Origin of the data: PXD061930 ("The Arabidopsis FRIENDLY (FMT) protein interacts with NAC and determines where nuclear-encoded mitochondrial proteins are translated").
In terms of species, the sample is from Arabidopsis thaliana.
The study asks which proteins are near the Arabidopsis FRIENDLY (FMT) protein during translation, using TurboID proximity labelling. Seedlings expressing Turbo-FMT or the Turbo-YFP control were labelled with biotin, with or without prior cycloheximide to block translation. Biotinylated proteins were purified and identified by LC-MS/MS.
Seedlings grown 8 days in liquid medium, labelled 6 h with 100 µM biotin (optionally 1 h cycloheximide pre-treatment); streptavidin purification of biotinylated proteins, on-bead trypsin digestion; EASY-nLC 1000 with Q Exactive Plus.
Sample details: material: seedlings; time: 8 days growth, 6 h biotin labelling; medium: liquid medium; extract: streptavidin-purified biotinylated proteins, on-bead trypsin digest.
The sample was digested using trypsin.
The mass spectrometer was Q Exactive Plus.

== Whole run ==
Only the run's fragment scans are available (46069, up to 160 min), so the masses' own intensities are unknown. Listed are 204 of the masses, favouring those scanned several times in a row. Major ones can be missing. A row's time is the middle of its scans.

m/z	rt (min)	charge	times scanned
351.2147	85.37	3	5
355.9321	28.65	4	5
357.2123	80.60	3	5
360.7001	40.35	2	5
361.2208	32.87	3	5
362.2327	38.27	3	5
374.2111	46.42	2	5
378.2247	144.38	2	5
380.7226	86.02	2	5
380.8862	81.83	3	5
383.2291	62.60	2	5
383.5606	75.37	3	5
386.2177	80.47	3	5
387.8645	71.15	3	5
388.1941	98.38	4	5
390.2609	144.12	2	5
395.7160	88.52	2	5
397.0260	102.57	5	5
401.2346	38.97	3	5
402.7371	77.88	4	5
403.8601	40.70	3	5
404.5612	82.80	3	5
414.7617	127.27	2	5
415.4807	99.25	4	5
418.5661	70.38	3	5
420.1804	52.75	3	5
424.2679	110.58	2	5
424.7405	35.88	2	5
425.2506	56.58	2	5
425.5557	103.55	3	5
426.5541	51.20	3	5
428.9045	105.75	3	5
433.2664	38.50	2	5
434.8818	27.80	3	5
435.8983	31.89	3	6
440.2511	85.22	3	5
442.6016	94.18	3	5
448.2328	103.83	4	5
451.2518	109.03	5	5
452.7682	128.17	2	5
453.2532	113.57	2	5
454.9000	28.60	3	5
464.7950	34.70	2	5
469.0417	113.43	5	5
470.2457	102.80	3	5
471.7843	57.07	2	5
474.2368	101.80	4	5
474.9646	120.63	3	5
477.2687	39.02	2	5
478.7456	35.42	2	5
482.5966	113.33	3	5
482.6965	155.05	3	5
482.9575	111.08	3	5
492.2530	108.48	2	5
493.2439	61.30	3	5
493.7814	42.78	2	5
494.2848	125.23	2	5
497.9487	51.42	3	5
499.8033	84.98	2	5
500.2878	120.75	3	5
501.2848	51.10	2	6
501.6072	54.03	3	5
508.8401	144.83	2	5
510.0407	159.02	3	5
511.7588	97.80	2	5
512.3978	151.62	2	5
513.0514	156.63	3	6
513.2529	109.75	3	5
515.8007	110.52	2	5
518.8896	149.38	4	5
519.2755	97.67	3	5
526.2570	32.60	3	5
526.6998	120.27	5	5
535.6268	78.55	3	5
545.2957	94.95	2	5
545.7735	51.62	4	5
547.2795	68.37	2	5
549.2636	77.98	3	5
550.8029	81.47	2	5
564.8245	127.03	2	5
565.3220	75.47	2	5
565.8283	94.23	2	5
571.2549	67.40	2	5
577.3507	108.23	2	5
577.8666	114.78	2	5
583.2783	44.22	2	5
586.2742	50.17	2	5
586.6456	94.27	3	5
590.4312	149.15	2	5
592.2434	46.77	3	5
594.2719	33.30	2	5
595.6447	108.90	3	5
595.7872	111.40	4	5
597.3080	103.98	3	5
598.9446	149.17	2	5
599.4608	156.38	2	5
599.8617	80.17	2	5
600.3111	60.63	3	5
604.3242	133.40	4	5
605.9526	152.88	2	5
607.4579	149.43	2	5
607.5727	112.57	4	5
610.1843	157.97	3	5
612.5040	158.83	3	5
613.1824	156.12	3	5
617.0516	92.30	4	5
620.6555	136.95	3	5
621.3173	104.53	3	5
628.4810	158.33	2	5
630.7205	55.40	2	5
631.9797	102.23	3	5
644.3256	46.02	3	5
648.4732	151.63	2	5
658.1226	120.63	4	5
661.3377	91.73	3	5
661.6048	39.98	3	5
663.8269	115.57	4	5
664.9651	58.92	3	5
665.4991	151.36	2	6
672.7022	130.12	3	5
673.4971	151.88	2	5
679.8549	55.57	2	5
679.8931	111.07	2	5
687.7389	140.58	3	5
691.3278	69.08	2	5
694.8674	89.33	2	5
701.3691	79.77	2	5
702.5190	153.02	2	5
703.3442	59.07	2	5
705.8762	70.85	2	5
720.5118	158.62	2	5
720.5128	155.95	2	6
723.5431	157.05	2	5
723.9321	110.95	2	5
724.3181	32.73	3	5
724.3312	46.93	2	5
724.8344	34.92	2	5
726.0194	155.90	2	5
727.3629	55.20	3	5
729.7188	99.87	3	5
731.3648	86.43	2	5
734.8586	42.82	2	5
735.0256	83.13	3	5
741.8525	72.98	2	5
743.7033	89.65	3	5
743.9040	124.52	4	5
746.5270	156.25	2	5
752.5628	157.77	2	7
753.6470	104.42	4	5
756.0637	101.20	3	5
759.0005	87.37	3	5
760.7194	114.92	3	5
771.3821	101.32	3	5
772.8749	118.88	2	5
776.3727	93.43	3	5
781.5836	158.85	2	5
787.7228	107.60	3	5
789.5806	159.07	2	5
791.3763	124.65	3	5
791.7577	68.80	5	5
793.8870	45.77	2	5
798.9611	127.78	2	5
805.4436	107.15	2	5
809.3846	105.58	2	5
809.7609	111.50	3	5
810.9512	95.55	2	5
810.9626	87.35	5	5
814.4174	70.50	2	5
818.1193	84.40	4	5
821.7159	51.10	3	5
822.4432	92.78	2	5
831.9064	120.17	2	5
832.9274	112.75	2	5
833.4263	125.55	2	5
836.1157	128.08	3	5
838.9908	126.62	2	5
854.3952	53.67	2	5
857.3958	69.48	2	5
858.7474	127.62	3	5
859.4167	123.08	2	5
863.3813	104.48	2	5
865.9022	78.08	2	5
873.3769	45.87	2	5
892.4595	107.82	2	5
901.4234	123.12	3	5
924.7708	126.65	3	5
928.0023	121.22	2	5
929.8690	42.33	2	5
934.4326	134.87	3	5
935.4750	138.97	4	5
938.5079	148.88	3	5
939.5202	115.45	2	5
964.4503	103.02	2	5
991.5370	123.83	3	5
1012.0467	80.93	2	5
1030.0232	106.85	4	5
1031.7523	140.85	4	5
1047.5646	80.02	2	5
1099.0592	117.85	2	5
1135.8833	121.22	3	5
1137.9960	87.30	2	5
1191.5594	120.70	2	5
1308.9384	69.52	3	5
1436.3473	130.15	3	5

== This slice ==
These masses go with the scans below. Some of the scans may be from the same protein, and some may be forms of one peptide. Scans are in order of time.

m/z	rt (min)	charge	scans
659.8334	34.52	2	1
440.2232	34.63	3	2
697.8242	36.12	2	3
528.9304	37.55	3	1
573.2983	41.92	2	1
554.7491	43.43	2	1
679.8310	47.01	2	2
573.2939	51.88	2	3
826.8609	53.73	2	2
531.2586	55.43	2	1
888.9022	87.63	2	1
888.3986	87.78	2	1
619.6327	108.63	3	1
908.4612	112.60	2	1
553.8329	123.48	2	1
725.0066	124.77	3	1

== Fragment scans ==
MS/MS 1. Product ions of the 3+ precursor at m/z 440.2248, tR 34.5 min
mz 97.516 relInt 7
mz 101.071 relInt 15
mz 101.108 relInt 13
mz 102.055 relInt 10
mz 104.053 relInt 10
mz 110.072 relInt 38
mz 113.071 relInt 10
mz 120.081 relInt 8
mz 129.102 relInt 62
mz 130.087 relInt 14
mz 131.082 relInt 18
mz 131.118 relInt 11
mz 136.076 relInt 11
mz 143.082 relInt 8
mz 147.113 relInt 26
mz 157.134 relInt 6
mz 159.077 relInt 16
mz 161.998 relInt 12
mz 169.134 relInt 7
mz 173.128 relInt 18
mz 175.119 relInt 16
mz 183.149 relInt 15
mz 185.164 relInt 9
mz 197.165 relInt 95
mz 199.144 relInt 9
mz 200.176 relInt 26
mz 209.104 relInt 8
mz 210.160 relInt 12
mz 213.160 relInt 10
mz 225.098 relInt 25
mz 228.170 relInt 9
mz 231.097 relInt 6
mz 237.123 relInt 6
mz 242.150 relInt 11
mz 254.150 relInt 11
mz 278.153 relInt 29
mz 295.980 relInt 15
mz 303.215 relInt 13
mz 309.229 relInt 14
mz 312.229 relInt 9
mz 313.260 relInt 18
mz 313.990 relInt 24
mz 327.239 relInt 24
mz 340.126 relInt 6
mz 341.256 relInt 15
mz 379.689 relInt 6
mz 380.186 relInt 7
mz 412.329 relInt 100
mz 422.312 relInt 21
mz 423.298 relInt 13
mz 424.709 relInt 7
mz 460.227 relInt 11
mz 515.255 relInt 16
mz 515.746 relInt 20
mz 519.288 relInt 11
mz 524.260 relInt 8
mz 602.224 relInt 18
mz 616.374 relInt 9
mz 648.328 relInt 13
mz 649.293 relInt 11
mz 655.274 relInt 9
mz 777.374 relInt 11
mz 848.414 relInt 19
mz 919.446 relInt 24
Peptide: ASLQAAEETDRK
Probability correct: 99%
Competing matches: none
From: Protein arginine N-methyltransferase 1.5 (PMRT15, Q8GWT4)
Fragment ions: 147.113 = y1; 303.215 = y2; 519.288 = y4; 648.328 = y5; 777.374 = y6; 848.414 = y7; 424.709 = y7++; 919.446 = y8; 460.227 = y8++; 524.260 = y9++; 159.077 = b2; 129.102 = y1-H2O; 130.087 = y1-NH3; 380.186 = y6-H2O++; 515.255 = y9-H2O++; 515.746 = y9-NH3++; 254.150 = b3-H2O; 131.082 = a2; 101.071 = immonium Q; 101.108 = immonium K; 102.055 = immonium E

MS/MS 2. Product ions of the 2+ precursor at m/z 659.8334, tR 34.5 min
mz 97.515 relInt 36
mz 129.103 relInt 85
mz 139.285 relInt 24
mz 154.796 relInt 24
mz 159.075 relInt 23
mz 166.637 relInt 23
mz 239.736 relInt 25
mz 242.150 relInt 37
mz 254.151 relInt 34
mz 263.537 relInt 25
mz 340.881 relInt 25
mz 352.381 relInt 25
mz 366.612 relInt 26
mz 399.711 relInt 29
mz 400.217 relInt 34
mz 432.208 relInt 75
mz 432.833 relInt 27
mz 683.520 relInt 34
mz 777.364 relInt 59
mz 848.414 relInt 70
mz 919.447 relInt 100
Same neutral mass as scan 1, at another charge and at about the same time. Recurring here: that scan's b2, y6, y7 and y8.
Peptide: ASLQAAEETDRK
Probability correct: 90%
Competing matches: none
From: Protein arginine N-methyltransferase 1.5 (PMRT15, Q8GWT4)
Fragment ions: 777.364 = y6; 848.414 = y7; 919.447 = y8; 159.075 = b2; 400.217 = b4; 129.103 = y1-H2O; 254.151 = b3-H2O

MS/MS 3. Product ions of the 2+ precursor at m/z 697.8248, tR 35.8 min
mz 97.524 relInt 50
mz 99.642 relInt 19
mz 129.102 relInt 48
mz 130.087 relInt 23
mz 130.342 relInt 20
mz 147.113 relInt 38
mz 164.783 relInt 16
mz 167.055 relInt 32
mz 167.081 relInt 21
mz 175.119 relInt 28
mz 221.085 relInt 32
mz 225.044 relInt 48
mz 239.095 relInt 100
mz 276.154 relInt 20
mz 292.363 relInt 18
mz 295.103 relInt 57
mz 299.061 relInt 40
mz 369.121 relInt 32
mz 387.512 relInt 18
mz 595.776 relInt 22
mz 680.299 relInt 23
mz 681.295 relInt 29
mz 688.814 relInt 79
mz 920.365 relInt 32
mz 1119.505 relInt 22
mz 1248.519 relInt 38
Peptide: unidentified

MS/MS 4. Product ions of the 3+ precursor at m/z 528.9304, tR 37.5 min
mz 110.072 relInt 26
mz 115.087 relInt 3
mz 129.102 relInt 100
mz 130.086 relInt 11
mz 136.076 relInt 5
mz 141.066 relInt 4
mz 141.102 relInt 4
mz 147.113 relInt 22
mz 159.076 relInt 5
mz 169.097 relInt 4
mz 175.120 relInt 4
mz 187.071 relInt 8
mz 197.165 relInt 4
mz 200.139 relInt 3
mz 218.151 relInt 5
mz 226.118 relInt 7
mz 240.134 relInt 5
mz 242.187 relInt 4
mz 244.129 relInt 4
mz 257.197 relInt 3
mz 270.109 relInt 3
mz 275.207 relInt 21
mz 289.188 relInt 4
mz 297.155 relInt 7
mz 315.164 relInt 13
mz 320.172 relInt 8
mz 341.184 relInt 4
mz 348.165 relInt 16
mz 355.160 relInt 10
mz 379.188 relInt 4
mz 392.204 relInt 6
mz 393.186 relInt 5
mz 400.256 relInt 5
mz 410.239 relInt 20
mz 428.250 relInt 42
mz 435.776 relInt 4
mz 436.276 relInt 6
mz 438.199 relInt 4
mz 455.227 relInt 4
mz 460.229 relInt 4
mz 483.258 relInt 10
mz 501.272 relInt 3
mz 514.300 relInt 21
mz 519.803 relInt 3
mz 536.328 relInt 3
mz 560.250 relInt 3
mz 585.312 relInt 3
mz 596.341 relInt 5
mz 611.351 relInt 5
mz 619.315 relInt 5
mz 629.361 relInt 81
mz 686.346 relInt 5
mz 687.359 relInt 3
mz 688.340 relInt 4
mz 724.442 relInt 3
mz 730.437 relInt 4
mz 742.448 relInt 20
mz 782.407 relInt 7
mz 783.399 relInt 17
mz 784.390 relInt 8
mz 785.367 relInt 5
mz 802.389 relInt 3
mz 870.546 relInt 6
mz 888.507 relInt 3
Peptide: (pyro)-QVHPDKNPGDPQAAK
Probability correct: 99%
Competing matches: none
From: hypothetical protein (At4g39150, A0A384LIF6)
Fragment ions: 147.113 = y1; 218.151 = y2; 289.188 = y3; 514.300 = y5; 315.164 = y6++; 686.346 = y7; 783.399 = y8; 392.204 = y8++; 619.315 = y12++; 348.165 = b3; 560.250 = b5; 688.340 = b6; 802.389 = b7; 129.102 = y1-H2O; 130.086 = y1-NH3; 200.139 = y2-H2O; 785.367 = b7-NH3; 393.186 = b7-NH3++; 320.172 = a3; 270.109 = internal PGD; 297.155 = internal PQA; 341.184 = internal PDK; 455.227 = internal PDKN; 110.072 = immonium H

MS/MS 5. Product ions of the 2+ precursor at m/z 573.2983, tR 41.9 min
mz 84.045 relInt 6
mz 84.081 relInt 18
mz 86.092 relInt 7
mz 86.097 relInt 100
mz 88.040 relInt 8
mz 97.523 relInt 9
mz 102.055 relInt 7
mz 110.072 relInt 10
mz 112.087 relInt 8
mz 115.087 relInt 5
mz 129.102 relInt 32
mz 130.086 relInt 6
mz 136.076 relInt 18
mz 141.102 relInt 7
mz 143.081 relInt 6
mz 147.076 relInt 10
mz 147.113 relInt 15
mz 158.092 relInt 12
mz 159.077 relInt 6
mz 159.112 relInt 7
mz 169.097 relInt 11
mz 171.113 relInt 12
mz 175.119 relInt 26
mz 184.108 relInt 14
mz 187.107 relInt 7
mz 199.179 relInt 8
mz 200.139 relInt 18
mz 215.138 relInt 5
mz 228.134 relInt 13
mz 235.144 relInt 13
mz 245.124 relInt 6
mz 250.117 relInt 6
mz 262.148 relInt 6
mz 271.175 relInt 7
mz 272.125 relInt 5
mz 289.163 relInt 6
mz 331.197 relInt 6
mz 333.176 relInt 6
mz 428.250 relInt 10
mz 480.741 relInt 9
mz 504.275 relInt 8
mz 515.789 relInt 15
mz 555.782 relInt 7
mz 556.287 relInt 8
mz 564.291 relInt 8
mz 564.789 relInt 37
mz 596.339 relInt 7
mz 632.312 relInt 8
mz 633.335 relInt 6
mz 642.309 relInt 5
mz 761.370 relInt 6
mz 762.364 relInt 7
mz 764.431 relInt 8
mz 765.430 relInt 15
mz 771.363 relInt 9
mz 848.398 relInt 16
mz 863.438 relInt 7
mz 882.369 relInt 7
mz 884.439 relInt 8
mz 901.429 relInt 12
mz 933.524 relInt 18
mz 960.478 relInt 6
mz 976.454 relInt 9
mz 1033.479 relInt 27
Peptide: NIREEELSR
Probability correct: 99%
Competing matches: none
From: Cytochrome P450 71B6 (CYP71B6, O65787)
Fragment ions: 175.119 = y1; 262.148 = y2; 504.275 = y4; 762.364 = y6; 228.134 = b2; 642.309 = b5; 771.363 = b6; 884.439 = b7; 158.092 = y1-NH3; 245.124 = y2-NH3; 901.429 = y7-NH3; 200.139 = a2; 564.291 = precursor-H2O++; 564.789 = precursor-NH3++; 84.045 = immonium E-H2O; 86.097 = immonium L/I; 102.055 = immonium E; 112.087 = immonium R-NH3
Looks chimeric with: IGGASEAEVGEK, charge 2, m/z 573.79; its peaks: 147.113 = y1; 171.113 = b2; 333.176 = y3; 761.370 = y7; 848.398 = y8; 976.454 = y10; 1033.479 = y11

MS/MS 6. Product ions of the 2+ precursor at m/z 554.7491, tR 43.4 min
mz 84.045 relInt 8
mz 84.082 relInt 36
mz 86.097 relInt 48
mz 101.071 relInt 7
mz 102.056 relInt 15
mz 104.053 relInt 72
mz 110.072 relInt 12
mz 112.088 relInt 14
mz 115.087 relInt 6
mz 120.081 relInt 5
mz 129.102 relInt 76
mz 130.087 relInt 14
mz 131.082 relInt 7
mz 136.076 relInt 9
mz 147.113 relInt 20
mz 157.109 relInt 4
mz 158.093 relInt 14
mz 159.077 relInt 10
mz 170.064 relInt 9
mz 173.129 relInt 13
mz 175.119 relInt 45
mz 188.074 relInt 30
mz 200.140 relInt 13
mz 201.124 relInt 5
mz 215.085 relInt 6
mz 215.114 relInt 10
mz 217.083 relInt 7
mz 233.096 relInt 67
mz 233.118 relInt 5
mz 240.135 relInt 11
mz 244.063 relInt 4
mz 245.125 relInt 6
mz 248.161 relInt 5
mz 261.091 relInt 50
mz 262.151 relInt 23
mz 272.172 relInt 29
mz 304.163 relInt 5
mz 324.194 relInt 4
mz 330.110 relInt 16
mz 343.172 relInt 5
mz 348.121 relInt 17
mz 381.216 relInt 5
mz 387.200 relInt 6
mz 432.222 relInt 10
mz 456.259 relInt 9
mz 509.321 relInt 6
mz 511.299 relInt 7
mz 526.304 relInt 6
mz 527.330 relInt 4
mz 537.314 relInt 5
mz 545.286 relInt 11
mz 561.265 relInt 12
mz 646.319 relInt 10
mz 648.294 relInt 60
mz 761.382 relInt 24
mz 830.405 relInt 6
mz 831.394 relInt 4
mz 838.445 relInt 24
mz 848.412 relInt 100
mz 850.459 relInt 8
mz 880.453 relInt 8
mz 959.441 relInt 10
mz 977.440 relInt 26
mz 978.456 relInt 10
Peptide: MESLSEQER
Probability correct: 99%
Competing matches: none
From: Protein arginine N-methyltransferase 1.5 (PMRT15, Q8GWT4)
Fragment ions: 175.119 = y1; 304.163 = y2; 432.222 = y3; 561.265 = y4; 648.294 = y5; 761.382 = y6; 848.412 = y7; 977.440 = y8; 261.091 = b2; 348.121 = b3; 157.109 = y1-H2O; 158.093 = y1-NH3; 830.405 = y7-H2O; 831.394 = y7-NH3; 959.441 = y8-H2O; 330.110 = b3-H2O; 233.096 = a2; 173.129 = internal SL-CO; 201.124 = internal SL; 217.083 = internal ES; 84.045 = immonium E-H2O; 86.097 = immonium L/I; 101.071 = immonium Q; 102.056 = immonium E; 104.053 = immonium M; 112.088 = immonium R-NH3

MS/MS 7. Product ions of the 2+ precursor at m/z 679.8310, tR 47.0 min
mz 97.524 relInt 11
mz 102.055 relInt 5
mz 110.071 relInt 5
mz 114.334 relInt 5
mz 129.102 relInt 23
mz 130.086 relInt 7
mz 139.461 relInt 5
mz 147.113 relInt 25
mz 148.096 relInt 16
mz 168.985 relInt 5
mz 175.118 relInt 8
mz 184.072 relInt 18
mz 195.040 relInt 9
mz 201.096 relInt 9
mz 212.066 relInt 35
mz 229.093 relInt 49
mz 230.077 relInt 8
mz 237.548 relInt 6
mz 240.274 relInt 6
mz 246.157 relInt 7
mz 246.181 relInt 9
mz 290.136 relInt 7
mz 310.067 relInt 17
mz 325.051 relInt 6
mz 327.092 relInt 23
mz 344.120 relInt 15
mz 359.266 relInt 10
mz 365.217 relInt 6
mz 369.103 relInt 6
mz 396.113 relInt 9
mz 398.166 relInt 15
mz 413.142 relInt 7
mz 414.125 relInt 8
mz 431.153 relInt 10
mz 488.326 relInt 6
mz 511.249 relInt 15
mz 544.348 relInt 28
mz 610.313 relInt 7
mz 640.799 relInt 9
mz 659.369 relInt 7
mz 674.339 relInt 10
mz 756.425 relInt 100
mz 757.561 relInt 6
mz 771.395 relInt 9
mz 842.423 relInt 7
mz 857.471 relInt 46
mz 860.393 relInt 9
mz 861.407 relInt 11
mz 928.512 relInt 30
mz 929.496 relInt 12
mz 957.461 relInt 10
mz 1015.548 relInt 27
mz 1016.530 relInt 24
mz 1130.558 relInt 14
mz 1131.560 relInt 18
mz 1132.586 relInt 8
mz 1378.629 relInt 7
Peptide: NNDSATPDGQIVK
Probability correct: 99%
Competing matches: none
From: Heat stress transcription factor A-1d (HSFA1D, Q9LQM7)
Fragment ions: 147.113 = y1; 246.181 = y2; 359.266 = y3; 544.348 = y5; 659.369 = y6; 756.425 = y7; 857.471 = y8; 928.512 = y9; 1015.548 = y10; 1130.558 = y11; 229.093 = b2; 344.120 = b3; 431.153 = b4; 129.102 = y1-H2O; 130.086 = y1-NH3; 212.066 = b2-NH3; 327.092 = b3-NH3; 413.142 = b4-H2O; 414.125 = b4-NH3; 201.096 = a2; 230.077 = internal ND; 398.166 = internal PDGQ; 511.249 = internal PDGQI; 1131.560 = y11 M+1

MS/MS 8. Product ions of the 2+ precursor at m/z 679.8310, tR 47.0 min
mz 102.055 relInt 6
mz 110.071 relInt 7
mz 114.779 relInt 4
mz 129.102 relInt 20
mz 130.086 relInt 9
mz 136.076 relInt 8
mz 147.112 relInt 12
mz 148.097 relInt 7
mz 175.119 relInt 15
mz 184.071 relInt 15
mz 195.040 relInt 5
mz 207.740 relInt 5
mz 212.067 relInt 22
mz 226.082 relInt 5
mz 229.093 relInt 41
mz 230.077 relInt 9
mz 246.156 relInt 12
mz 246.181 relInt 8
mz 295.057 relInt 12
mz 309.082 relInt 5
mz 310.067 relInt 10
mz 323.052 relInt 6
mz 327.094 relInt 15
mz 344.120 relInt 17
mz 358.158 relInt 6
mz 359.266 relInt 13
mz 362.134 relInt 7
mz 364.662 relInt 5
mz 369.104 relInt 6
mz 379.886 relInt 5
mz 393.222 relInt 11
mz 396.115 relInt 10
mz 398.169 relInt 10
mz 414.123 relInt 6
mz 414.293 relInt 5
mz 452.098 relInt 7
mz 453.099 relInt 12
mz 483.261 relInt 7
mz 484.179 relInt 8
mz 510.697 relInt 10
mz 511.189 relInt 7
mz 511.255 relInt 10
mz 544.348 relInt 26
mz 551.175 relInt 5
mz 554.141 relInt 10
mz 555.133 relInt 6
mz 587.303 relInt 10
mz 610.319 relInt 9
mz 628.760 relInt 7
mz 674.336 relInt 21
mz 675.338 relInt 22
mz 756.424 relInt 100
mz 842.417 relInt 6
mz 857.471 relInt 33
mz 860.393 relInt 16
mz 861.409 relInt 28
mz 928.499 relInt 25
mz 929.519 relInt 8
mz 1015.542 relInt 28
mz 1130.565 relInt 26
The same precursor as scan 7 and at about the same time. The peaks in common include that scan's y2, y3, y5, y7, y8, y9, y10 and y11.
Peptide: NNDSATPDGQIVK
Probability correct: 99%
Competing matches: none
From: Heat stress transcription factor A-1d (HSFA1D, Q9LQM7)
Fragment ions: 147.112 = y1; 246.181 = y2; 359.266 = y3; 544.348 = y5; 756.424 = y7; 857.471 = y8; 928.499 = y9; 1015.542 = y10; 1130.565 = y11; 229.093 = b2; 344.120 = b3; 129.102 = y1-H2O; 130.086 = y1-NH3; 212.067 = b2-NH3; 327.094 = b3-NH3; 414.123 = b4-NH3; 484.179 = b5-H2O; 230.077 = internal ND; 398.169 = internal PDGQ; 610.319 = internal PDGQIV

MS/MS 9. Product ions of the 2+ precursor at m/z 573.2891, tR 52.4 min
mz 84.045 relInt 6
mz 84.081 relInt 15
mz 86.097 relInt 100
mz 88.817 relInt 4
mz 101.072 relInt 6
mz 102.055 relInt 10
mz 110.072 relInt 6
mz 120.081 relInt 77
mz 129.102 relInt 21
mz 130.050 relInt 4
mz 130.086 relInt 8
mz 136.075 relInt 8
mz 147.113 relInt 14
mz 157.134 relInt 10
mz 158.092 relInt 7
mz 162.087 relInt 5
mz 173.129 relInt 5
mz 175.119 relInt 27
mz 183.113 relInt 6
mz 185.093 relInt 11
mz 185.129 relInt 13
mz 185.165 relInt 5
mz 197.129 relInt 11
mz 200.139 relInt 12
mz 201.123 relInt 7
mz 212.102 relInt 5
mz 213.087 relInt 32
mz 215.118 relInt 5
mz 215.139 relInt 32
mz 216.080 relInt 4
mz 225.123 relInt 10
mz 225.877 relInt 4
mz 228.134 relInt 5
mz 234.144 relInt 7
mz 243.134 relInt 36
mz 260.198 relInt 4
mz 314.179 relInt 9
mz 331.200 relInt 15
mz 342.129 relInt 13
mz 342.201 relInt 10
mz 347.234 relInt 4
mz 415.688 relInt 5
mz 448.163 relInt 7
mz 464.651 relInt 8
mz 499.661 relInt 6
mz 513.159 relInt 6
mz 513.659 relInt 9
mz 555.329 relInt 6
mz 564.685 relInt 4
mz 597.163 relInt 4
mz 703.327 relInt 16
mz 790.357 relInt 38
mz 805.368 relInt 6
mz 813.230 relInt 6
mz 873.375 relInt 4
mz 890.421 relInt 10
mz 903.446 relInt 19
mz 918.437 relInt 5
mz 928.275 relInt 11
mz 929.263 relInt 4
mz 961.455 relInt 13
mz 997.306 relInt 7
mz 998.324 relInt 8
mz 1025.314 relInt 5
Peptide: ELLSEENPSK
Probability correct: 99%
Competing matches: none
From: 1-aminocyclopropane-1-carboxylate oxidase homolog 6 (At1g04350, P93824)
Fragment ions: 147.113 = y1; 234.144 = y2; 331.200 = y3; 703.327 = y6; 790.357 = y7; 903.446 = y8; 243.134 = b2; 129.102 = y1-H2O; 130.086 = y1-NH3; 225.123 = b2-H2O; 102.055 = a1; 215.139 = a2; 84.045 = immonium E-H2O; 84.081 = immonium K-NH3; 86.097 = immonium L/I

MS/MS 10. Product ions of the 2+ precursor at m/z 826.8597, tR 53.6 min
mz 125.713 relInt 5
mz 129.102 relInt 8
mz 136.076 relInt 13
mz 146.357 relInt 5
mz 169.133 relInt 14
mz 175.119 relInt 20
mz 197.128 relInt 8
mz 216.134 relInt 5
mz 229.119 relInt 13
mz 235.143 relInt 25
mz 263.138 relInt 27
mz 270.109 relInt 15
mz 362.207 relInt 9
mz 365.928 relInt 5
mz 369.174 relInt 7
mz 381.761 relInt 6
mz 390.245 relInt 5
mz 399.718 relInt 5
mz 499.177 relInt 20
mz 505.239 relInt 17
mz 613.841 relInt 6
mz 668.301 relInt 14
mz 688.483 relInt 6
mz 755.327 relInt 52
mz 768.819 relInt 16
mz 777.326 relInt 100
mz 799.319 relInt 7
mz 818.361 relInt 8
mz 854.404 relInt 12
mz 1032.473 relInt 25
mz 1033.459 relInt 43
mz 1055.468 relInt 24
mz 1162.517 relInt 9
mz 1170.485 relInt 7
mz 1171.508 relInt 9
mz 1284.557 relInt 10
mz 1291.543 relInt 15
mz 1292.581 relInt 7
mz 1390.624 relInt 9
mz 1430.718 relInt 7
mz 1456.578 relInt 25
Peptide: VPGDNDSNVSYSQDR
Probability correct: 99%
Competing matches: none
From: Vesicle-associated membrane protein 711 (VAMP711, O49377)
Fragment ions: 175.119 = y1; 505.239 = y4; 668.301 = y5; 755.327 = y6; 854.404 = y7; 1055.468 = y9; 1170.485 = y10; 1284.557 = y11; 1456.578 = y13; 777.326 = y14++; 197.128 = b2; 369.174 = b4; 799.319 = b8; 768.819 = y14-NH3++; 169.133 = a2; 818.361 = precursor-NH3++; 270.109 = internal PGD; 499.177 = internal PGDND; 136.076 = immonium Y

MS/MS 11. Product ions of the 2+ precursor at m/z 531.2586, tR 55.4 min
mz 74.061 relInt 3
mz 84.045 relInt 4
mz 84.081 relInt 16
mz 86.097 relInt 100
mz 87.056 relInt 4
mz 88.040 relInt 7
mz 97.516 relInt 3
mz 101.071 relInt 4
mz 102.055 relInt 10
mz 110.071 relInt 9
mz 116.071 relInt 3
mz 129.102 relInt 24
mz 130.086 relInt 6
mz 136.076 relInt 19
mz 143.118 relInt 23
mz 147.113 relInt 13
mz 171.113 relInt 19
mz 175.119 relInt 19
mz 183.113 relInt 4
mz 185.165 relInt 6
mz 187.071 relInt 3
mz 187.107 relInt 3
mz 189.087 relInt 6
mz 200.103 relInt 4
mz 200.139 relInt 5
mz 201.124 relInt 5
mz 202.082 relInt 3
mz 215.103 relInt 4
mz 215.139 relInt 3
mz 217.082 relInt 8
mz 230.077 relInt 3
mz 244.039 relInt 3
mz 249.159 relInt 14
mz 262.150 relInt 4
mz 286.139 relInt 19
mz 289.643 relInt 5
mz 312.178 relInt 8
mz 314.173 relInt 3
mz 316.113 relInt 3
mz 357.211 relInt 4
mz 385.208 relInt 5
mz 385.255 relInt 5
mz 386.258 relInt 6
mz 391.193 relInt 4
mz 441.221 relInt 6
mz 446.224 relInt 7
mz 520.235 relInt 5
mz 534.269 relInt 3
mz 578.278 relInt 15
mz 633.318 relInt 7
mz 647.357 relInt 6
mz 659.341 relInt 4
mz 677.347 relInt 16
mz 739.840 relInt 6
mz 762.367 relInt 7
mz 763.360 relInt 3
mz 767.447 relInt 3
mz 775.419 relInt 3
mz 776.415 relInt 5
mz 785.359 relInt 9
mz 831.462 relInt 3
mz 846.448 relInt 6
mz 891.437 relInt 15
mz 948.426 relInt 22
Peptide: IGEELEESR
Probability correct: 99%
Competing matches: none
From: Interactor of constitutive active ROPs 1 (ICR1, Q8LE98)
Fragment ions: 175.119 = y1; 262.150 = y2; 391.193 = y3; 520.235 = y4; 633.318 = y5; 762.367 = y6; 948.426 = y8; 171.113 = b2; 143.118 = a2; 316.113 = internal GEE; 84.045 = immonium E-H2O; 86.097 = immonium L/I; 102.055 = immonium E

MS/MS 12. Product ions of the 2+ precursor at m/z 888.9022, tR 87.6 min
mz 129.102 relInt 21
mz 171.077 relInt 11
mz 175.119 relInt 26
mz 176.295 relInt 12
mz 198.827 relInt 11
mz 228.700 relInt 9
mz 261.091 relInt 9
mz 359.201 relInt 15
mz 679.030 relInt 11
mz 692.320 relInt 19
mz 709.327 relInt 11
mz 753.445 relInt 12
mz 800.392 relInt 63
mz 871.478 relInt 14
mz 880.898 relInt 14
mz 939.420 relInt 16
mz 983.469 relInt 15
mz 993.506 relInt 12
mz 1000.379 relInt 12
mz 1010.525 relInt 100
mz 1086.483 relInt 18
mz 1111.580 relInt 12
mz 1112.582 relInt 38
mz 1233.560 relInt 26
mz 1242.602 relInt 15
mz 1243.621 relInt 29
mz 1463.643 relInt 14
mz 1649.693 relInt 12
Peptide: DMGTEMTPIPSQEPSR via the M+1 peak
Probability correct: 90%
Competing matches: none
From: Remorin C-terminal domain-containing protein (C24_LOCUS2982, A0A5S9WDM3)
Fragment ions: 175.119 = y1; 359.201 = y3; 800.392 = y7; 1010.525 = y9; 1111.580 = y10; 1242.602 = y11; 993.506 = y9-NH3; 261.091 = internal EM; 1112.582 = y10 M+1

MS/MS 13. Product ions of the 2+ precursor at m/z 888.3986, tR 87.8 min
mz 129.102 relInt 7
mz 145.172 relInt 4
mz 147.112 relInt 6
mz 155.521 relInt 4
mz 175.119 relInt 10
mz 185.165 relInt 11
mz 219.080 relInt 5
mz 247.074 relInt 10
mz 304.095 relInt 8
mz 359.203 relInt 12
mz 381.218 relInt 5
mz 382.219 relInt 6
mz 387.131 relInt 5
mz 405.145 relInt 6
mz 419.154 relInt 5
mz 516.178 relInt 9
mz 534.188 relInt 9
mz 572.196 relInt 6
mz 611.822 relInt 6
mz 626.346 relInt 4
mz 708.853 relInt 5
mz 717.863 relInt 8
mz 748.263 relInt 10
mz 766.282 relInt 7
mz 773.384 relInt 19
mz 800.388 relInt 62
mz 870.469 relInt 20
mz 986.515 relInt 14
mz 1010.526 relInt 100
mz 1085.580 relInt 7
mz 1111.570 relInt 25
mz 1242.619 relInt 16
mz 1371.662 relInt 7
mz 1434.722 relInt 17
Peptide: DMGTEMTPIPSQEPSR
Probability correct: 99%
Competing matches: none
From: Remorin C-terminal domain-containing protein (C24_LOCUS2982, A0A5S9WDM3)
Fragment ions: 175.119 = y1; 359.203 = y3; 800.388 = y7; 1010.526 = y9; 1111.570 = y10; 1242.619 = y11; 1371.662 = y12; 247.074 = b2; 304.095 = b3; 405.145 = b4; 534.188 = b5; 766.282 = b7; 387.131 = b4-H2O; 516.178 = b5-H2O; 748.263 = b7-H2O; 219.080 = a2

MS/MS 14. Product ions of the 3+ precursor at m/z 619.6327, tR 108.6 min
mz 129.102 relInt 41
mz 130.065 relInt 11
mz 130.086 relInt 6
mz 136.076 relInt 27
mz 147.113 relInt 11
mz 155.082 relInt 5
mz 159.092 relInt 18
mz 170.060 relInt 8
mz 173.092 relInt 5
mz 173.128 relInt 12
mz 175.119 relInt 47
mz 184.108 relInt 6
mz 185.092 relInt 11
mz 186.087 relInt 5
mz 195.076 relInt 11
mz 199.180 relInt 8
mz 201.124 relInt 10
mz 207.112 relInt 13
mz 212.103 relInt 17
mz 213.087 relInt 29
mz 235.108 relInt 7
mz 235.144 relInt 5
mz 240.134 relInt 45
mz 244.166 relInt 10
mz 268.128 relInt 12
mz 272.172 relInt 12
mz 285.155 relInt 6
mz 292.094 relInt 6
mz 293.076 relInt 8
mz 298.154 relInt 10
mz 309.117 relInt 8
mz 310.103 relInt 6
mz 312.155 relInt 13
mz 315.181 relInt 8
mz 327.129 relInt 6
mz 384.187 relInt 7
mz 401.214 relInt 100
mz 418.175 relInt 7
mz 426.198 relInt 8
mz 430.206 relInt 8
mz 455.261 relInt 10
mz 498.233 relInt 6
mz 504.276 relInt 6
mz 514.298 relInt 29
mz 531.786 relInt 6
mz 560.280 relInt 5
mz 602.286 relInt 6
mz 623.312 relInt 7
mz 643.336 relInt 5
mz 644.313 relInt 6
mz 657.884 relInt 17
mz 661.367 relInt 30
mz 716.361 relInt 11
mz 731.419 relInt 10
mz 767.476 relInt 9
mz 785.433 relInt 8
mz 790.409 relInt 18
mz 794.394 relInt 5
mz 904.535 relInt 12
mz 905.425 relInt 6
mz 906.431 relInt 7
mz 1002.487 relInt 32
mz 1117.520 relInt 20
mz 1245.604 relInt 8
Peptide: NPDVWKDPDEFIPER
Probability correct: 99%
Competing matches: none
From: Cytochrome P450 71B6 (CYP71B6, O65787)
Fragment ions: 175.119 = y1; 401.214 = y3; 514.298 = y4; 661.367 = y5; 790.409 = y6; 1002.487 = y8; 1117.520 = y9; 1245.604 = y10; 623.312 = y10++; 212.103 = b2; 327.129 = b3; 426.198 = b4; 384.187 = y3-NH3; 195.076 = b2-NH3; 309.117 = b3-H2O; 310.103 = b3-NH3; 184.108 = a2; 185.092 = internal PD-CO; 213.087 = internal PD; 312.155 = internal PDV; 315.181 = internal WK; 430.206 = internal WKD; 498.233 = internal PDVW; 602.286 = internal PDEFI; 159.092 = immonium W

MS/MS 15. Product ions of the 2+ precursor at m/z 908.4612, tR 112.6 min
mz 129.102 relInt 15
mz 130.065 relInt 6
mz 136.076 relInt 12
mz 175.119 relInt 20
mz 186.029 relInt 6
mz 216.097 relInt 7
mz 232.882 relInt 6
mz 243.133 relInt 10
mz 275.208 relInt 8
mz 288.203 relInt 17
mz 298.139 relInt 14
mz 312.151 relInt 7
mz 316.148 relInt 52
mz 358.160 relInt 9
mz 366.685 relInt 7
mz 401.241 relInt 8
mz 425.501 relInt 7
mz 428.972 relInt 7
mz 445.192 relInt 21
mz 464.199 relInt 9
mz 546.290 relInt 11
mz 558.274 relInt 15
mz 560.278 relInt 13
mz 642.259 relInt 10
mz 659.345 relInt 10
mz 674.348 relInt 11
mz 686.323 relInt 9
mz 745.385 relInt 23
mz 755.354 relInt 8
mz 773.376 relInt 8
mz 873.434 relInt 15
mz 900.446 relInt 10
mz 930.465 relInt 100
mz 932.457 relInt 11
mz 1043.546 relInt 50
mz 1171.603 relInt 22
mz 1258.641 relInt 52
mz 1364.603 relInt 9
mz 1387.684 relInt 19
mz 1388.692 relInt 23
Peptide: ISDLESQLGQAQEELR
Probability correct: 99%
Competing matches: none
From: Interactor of constitutive active ROPs 1 (ICR1, Q8LE98)
Fragment ions: 175.119 = y1; 288.203 = y2; 546.290 = y4; 674.348 = y5; 745.385 = y6; 873.434 = y7; 930.465 = y8; 1043.546 = y9; 1171.603 = y10; 1258.641 = y11; 1387.684 = y12; 316.148 = b3; 558.274 = b5; 773.376 = b7; 298.139 = b3-H2O; 755.354 = b7-H2O; 216.097 = internal SQ; 243.133 = internal LE; 358.160 = internal DLE; 445.192 = internal SDLE; 1388.692 = y12 M+1

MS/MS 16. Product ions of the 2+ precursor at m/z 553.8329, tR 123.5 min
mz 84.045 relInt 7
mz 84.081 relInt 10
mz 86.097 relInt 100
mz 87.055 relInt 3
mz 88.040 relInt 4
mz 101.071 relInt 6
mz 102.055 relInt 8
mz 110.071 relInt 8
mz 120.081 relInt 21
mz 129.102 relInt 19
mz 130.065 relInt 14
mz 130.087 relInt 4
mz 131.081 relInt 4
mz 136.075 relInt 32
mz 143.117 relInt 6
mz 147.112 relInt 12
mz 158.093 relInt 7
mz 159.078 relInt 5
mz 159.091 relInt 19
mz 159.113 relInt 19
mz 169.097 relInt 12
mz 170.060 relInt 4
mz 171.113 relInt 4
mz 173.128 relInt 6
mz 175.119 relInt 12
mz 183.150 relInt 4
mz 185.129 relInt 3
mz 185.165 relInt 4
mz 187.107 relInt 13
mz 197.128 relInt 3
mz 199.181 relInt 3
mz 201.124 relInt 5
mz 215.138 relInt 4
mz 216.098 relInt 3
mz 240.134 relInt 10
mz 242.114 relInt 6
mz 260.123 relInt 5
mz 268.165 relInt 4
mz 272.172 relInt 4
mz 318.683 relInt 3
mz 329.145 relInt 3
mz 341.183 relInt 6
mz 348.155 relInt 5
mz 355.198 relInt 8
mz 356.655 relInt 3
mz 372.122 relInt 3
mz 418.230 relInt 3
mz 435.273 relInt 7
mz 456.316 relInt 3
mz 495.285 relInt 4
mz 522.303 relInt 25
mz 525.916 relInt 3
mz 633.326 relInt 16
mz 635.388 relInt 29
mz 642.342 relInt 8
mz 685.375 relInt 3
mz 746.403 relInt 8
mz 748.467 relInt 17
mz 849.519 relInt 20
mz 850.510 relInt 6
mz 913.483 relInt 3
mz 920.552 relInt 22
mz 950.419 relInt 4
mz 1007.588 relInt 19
Peptide: VSATLLSFIR
Probability correct: 99%
Competing matches: none
From: Formin-like protein 16 (FH16, Q9FF15)
Fragment ions: 175.119 = y1; 435.273 = y3; 522.303 = y4; 635.388 = y5; 748.467 = y6; 849.519 = y7; 920.552 = y8; 1007.588 = y9; 187.107 = b2; 158.093 = y1-NH3; 169.097 = b2-H2O; 240.134 = b3-H2O; 341.183 = b4-H2O; 159.113 = a2; 131.081 = internal SA-CO; 159.078 = internal SA; 173.128 = internal LS-CO; 197.128 = internal TL-H2O; 201.124 = internal LS; 215.138 = internal TL; 242.114 = internal SAT-H2O; 260.123 = internal SAT; 86.097 = immonium L/I; 120.081 = immonium F

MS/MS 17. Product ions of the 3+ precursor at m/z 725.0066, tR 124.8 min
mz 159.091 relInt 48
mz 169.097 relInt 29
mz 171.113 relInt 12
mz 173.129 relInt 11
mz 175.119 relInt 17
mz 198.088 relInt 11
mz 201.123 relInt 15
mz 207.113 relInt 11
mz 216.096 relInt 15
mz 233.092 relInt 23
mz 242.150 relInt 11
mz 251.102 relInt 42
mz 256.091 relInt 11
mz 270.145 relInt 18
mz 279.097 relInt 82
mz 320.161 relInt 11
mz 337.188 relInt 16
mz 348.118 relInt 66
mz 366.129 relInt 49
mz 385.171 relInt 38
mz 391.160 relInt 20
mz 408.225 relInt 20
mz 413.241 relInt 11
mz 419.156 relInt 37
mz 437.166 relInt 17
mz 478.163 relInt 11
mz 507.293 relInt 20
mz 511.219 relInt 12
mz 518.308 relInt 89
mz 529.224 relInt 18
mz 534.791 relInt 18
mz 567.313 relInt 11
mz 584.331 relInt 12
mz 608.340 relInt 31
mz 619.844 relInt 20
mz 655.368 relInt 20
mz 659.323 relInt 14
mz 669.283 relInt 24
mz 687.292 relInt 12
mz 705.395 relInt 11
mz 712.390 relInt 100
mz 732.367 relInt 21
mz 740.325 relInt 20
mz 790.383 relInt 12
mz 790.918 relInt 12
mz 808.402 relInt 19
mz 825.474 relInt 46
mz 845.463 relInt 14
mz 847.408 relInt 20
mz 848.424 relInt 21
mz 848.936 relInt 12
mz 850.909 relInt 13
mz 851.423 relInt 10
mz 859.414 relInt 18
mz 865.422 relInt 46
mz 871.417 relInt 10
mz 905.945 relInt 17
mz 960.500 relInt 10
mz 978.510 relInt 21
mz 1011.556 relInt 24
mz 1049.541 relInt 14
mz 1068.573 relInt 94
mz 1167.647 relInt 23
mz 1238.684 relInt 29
Peptide: AGSM(ox)DN(deam)GDGIAVGWLGHPVFR
Probability correct: 95%
Competing matches: none
From: Photosystem II CP47 reaction center protein (psbB, P56777)
Fragment ions: 175.119 = y1; 518.308 = y4; 655.368 = y5; 712.390 = y6; 825.474 = y7; 413.241 = y7++; 1011.556 = y8; 1068.573 = y9; 534.791 = y9++; 1167.647 = y10; 584.331 = y10++; 1238.684 = y11; 619.844 = y11++; 790.918 = y15++; 848.424 = y16++; 905.945 = y17++; 216.096 = b3; 478.163 = b5; 198.088 = b3-H2O; 242.150 = internal GIA; 159.091 = immonium W

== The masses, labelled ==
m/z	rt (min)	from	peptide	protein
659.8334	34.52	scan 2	ASLQAAEETDRK	PMRT15
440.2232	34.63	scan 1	ASLQAAEETDRK	PMRT15
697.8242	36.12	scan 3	unknown	-
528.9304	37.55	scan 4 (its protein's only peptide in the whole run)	(pyro)-QVHPDKNPGDPQAAK	hypothetical protein (A0A384LIF6) (rests on one peptide)
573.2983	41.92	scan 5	NIREEELSR	CYP71B6
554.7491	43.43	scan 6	MESLSEQER	PMRT15
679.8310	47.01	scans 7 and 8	NNDSATPDGQIVK	HSFA1D
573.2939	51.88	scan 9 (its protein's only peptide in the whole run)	ELLSEENPSK	At1g04350 (rests on one peptide)
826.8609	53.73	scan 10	VPGDNDSNVSYSQDR	VAMP711
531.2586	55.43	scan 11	IGEELEESR	ICR1
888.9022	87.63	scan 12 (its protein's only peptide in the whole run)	DMGTEMTPIPSQEPSR via the M+1 peak	Remorin C-terminal domain-containing protein (A0A5S9WDM3) (rests on one peptide)
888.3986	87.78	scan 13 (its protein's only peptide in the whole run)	DMGTEMTPIPSQEPSR	Remorin C-terminal domain-containing protein (A0A5S9WDM3) (rests on one peptide)
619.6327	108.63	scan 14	NPDVWKDPDEFIPER	CYP71B6
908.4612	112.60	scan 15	ISDLESQLGQAQEELR	ICR1
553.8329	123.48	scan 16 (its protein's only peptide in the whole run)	VSATLLSFIR	FH16 (rests on one peptide)
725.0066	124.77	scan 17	AGSM(ox)DN(deam)GDGIAVGWLGHPVFR	psbB

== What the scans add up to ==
- Scans 1, 2 and 6: 2 peptides of Protein arginine N-methyltransferase 1.5 (PMRT15, Q8GWT4). These scans cover residues 297-305 and 380-391 of its 642 residues.
- Scans 5 and 14: 2 peptides of Cytochrome P450 71B6 (CYP71B6, O65787). These scans cover residues 150-158 and 407-421 of its 503 residues.
- Scans 11 and 15: 2 peptides of Interactor of constitutive active ROPs 1 (ICR1, Q8LE98). These scans cover residues 67-82 and 224-232 of its 344 residues.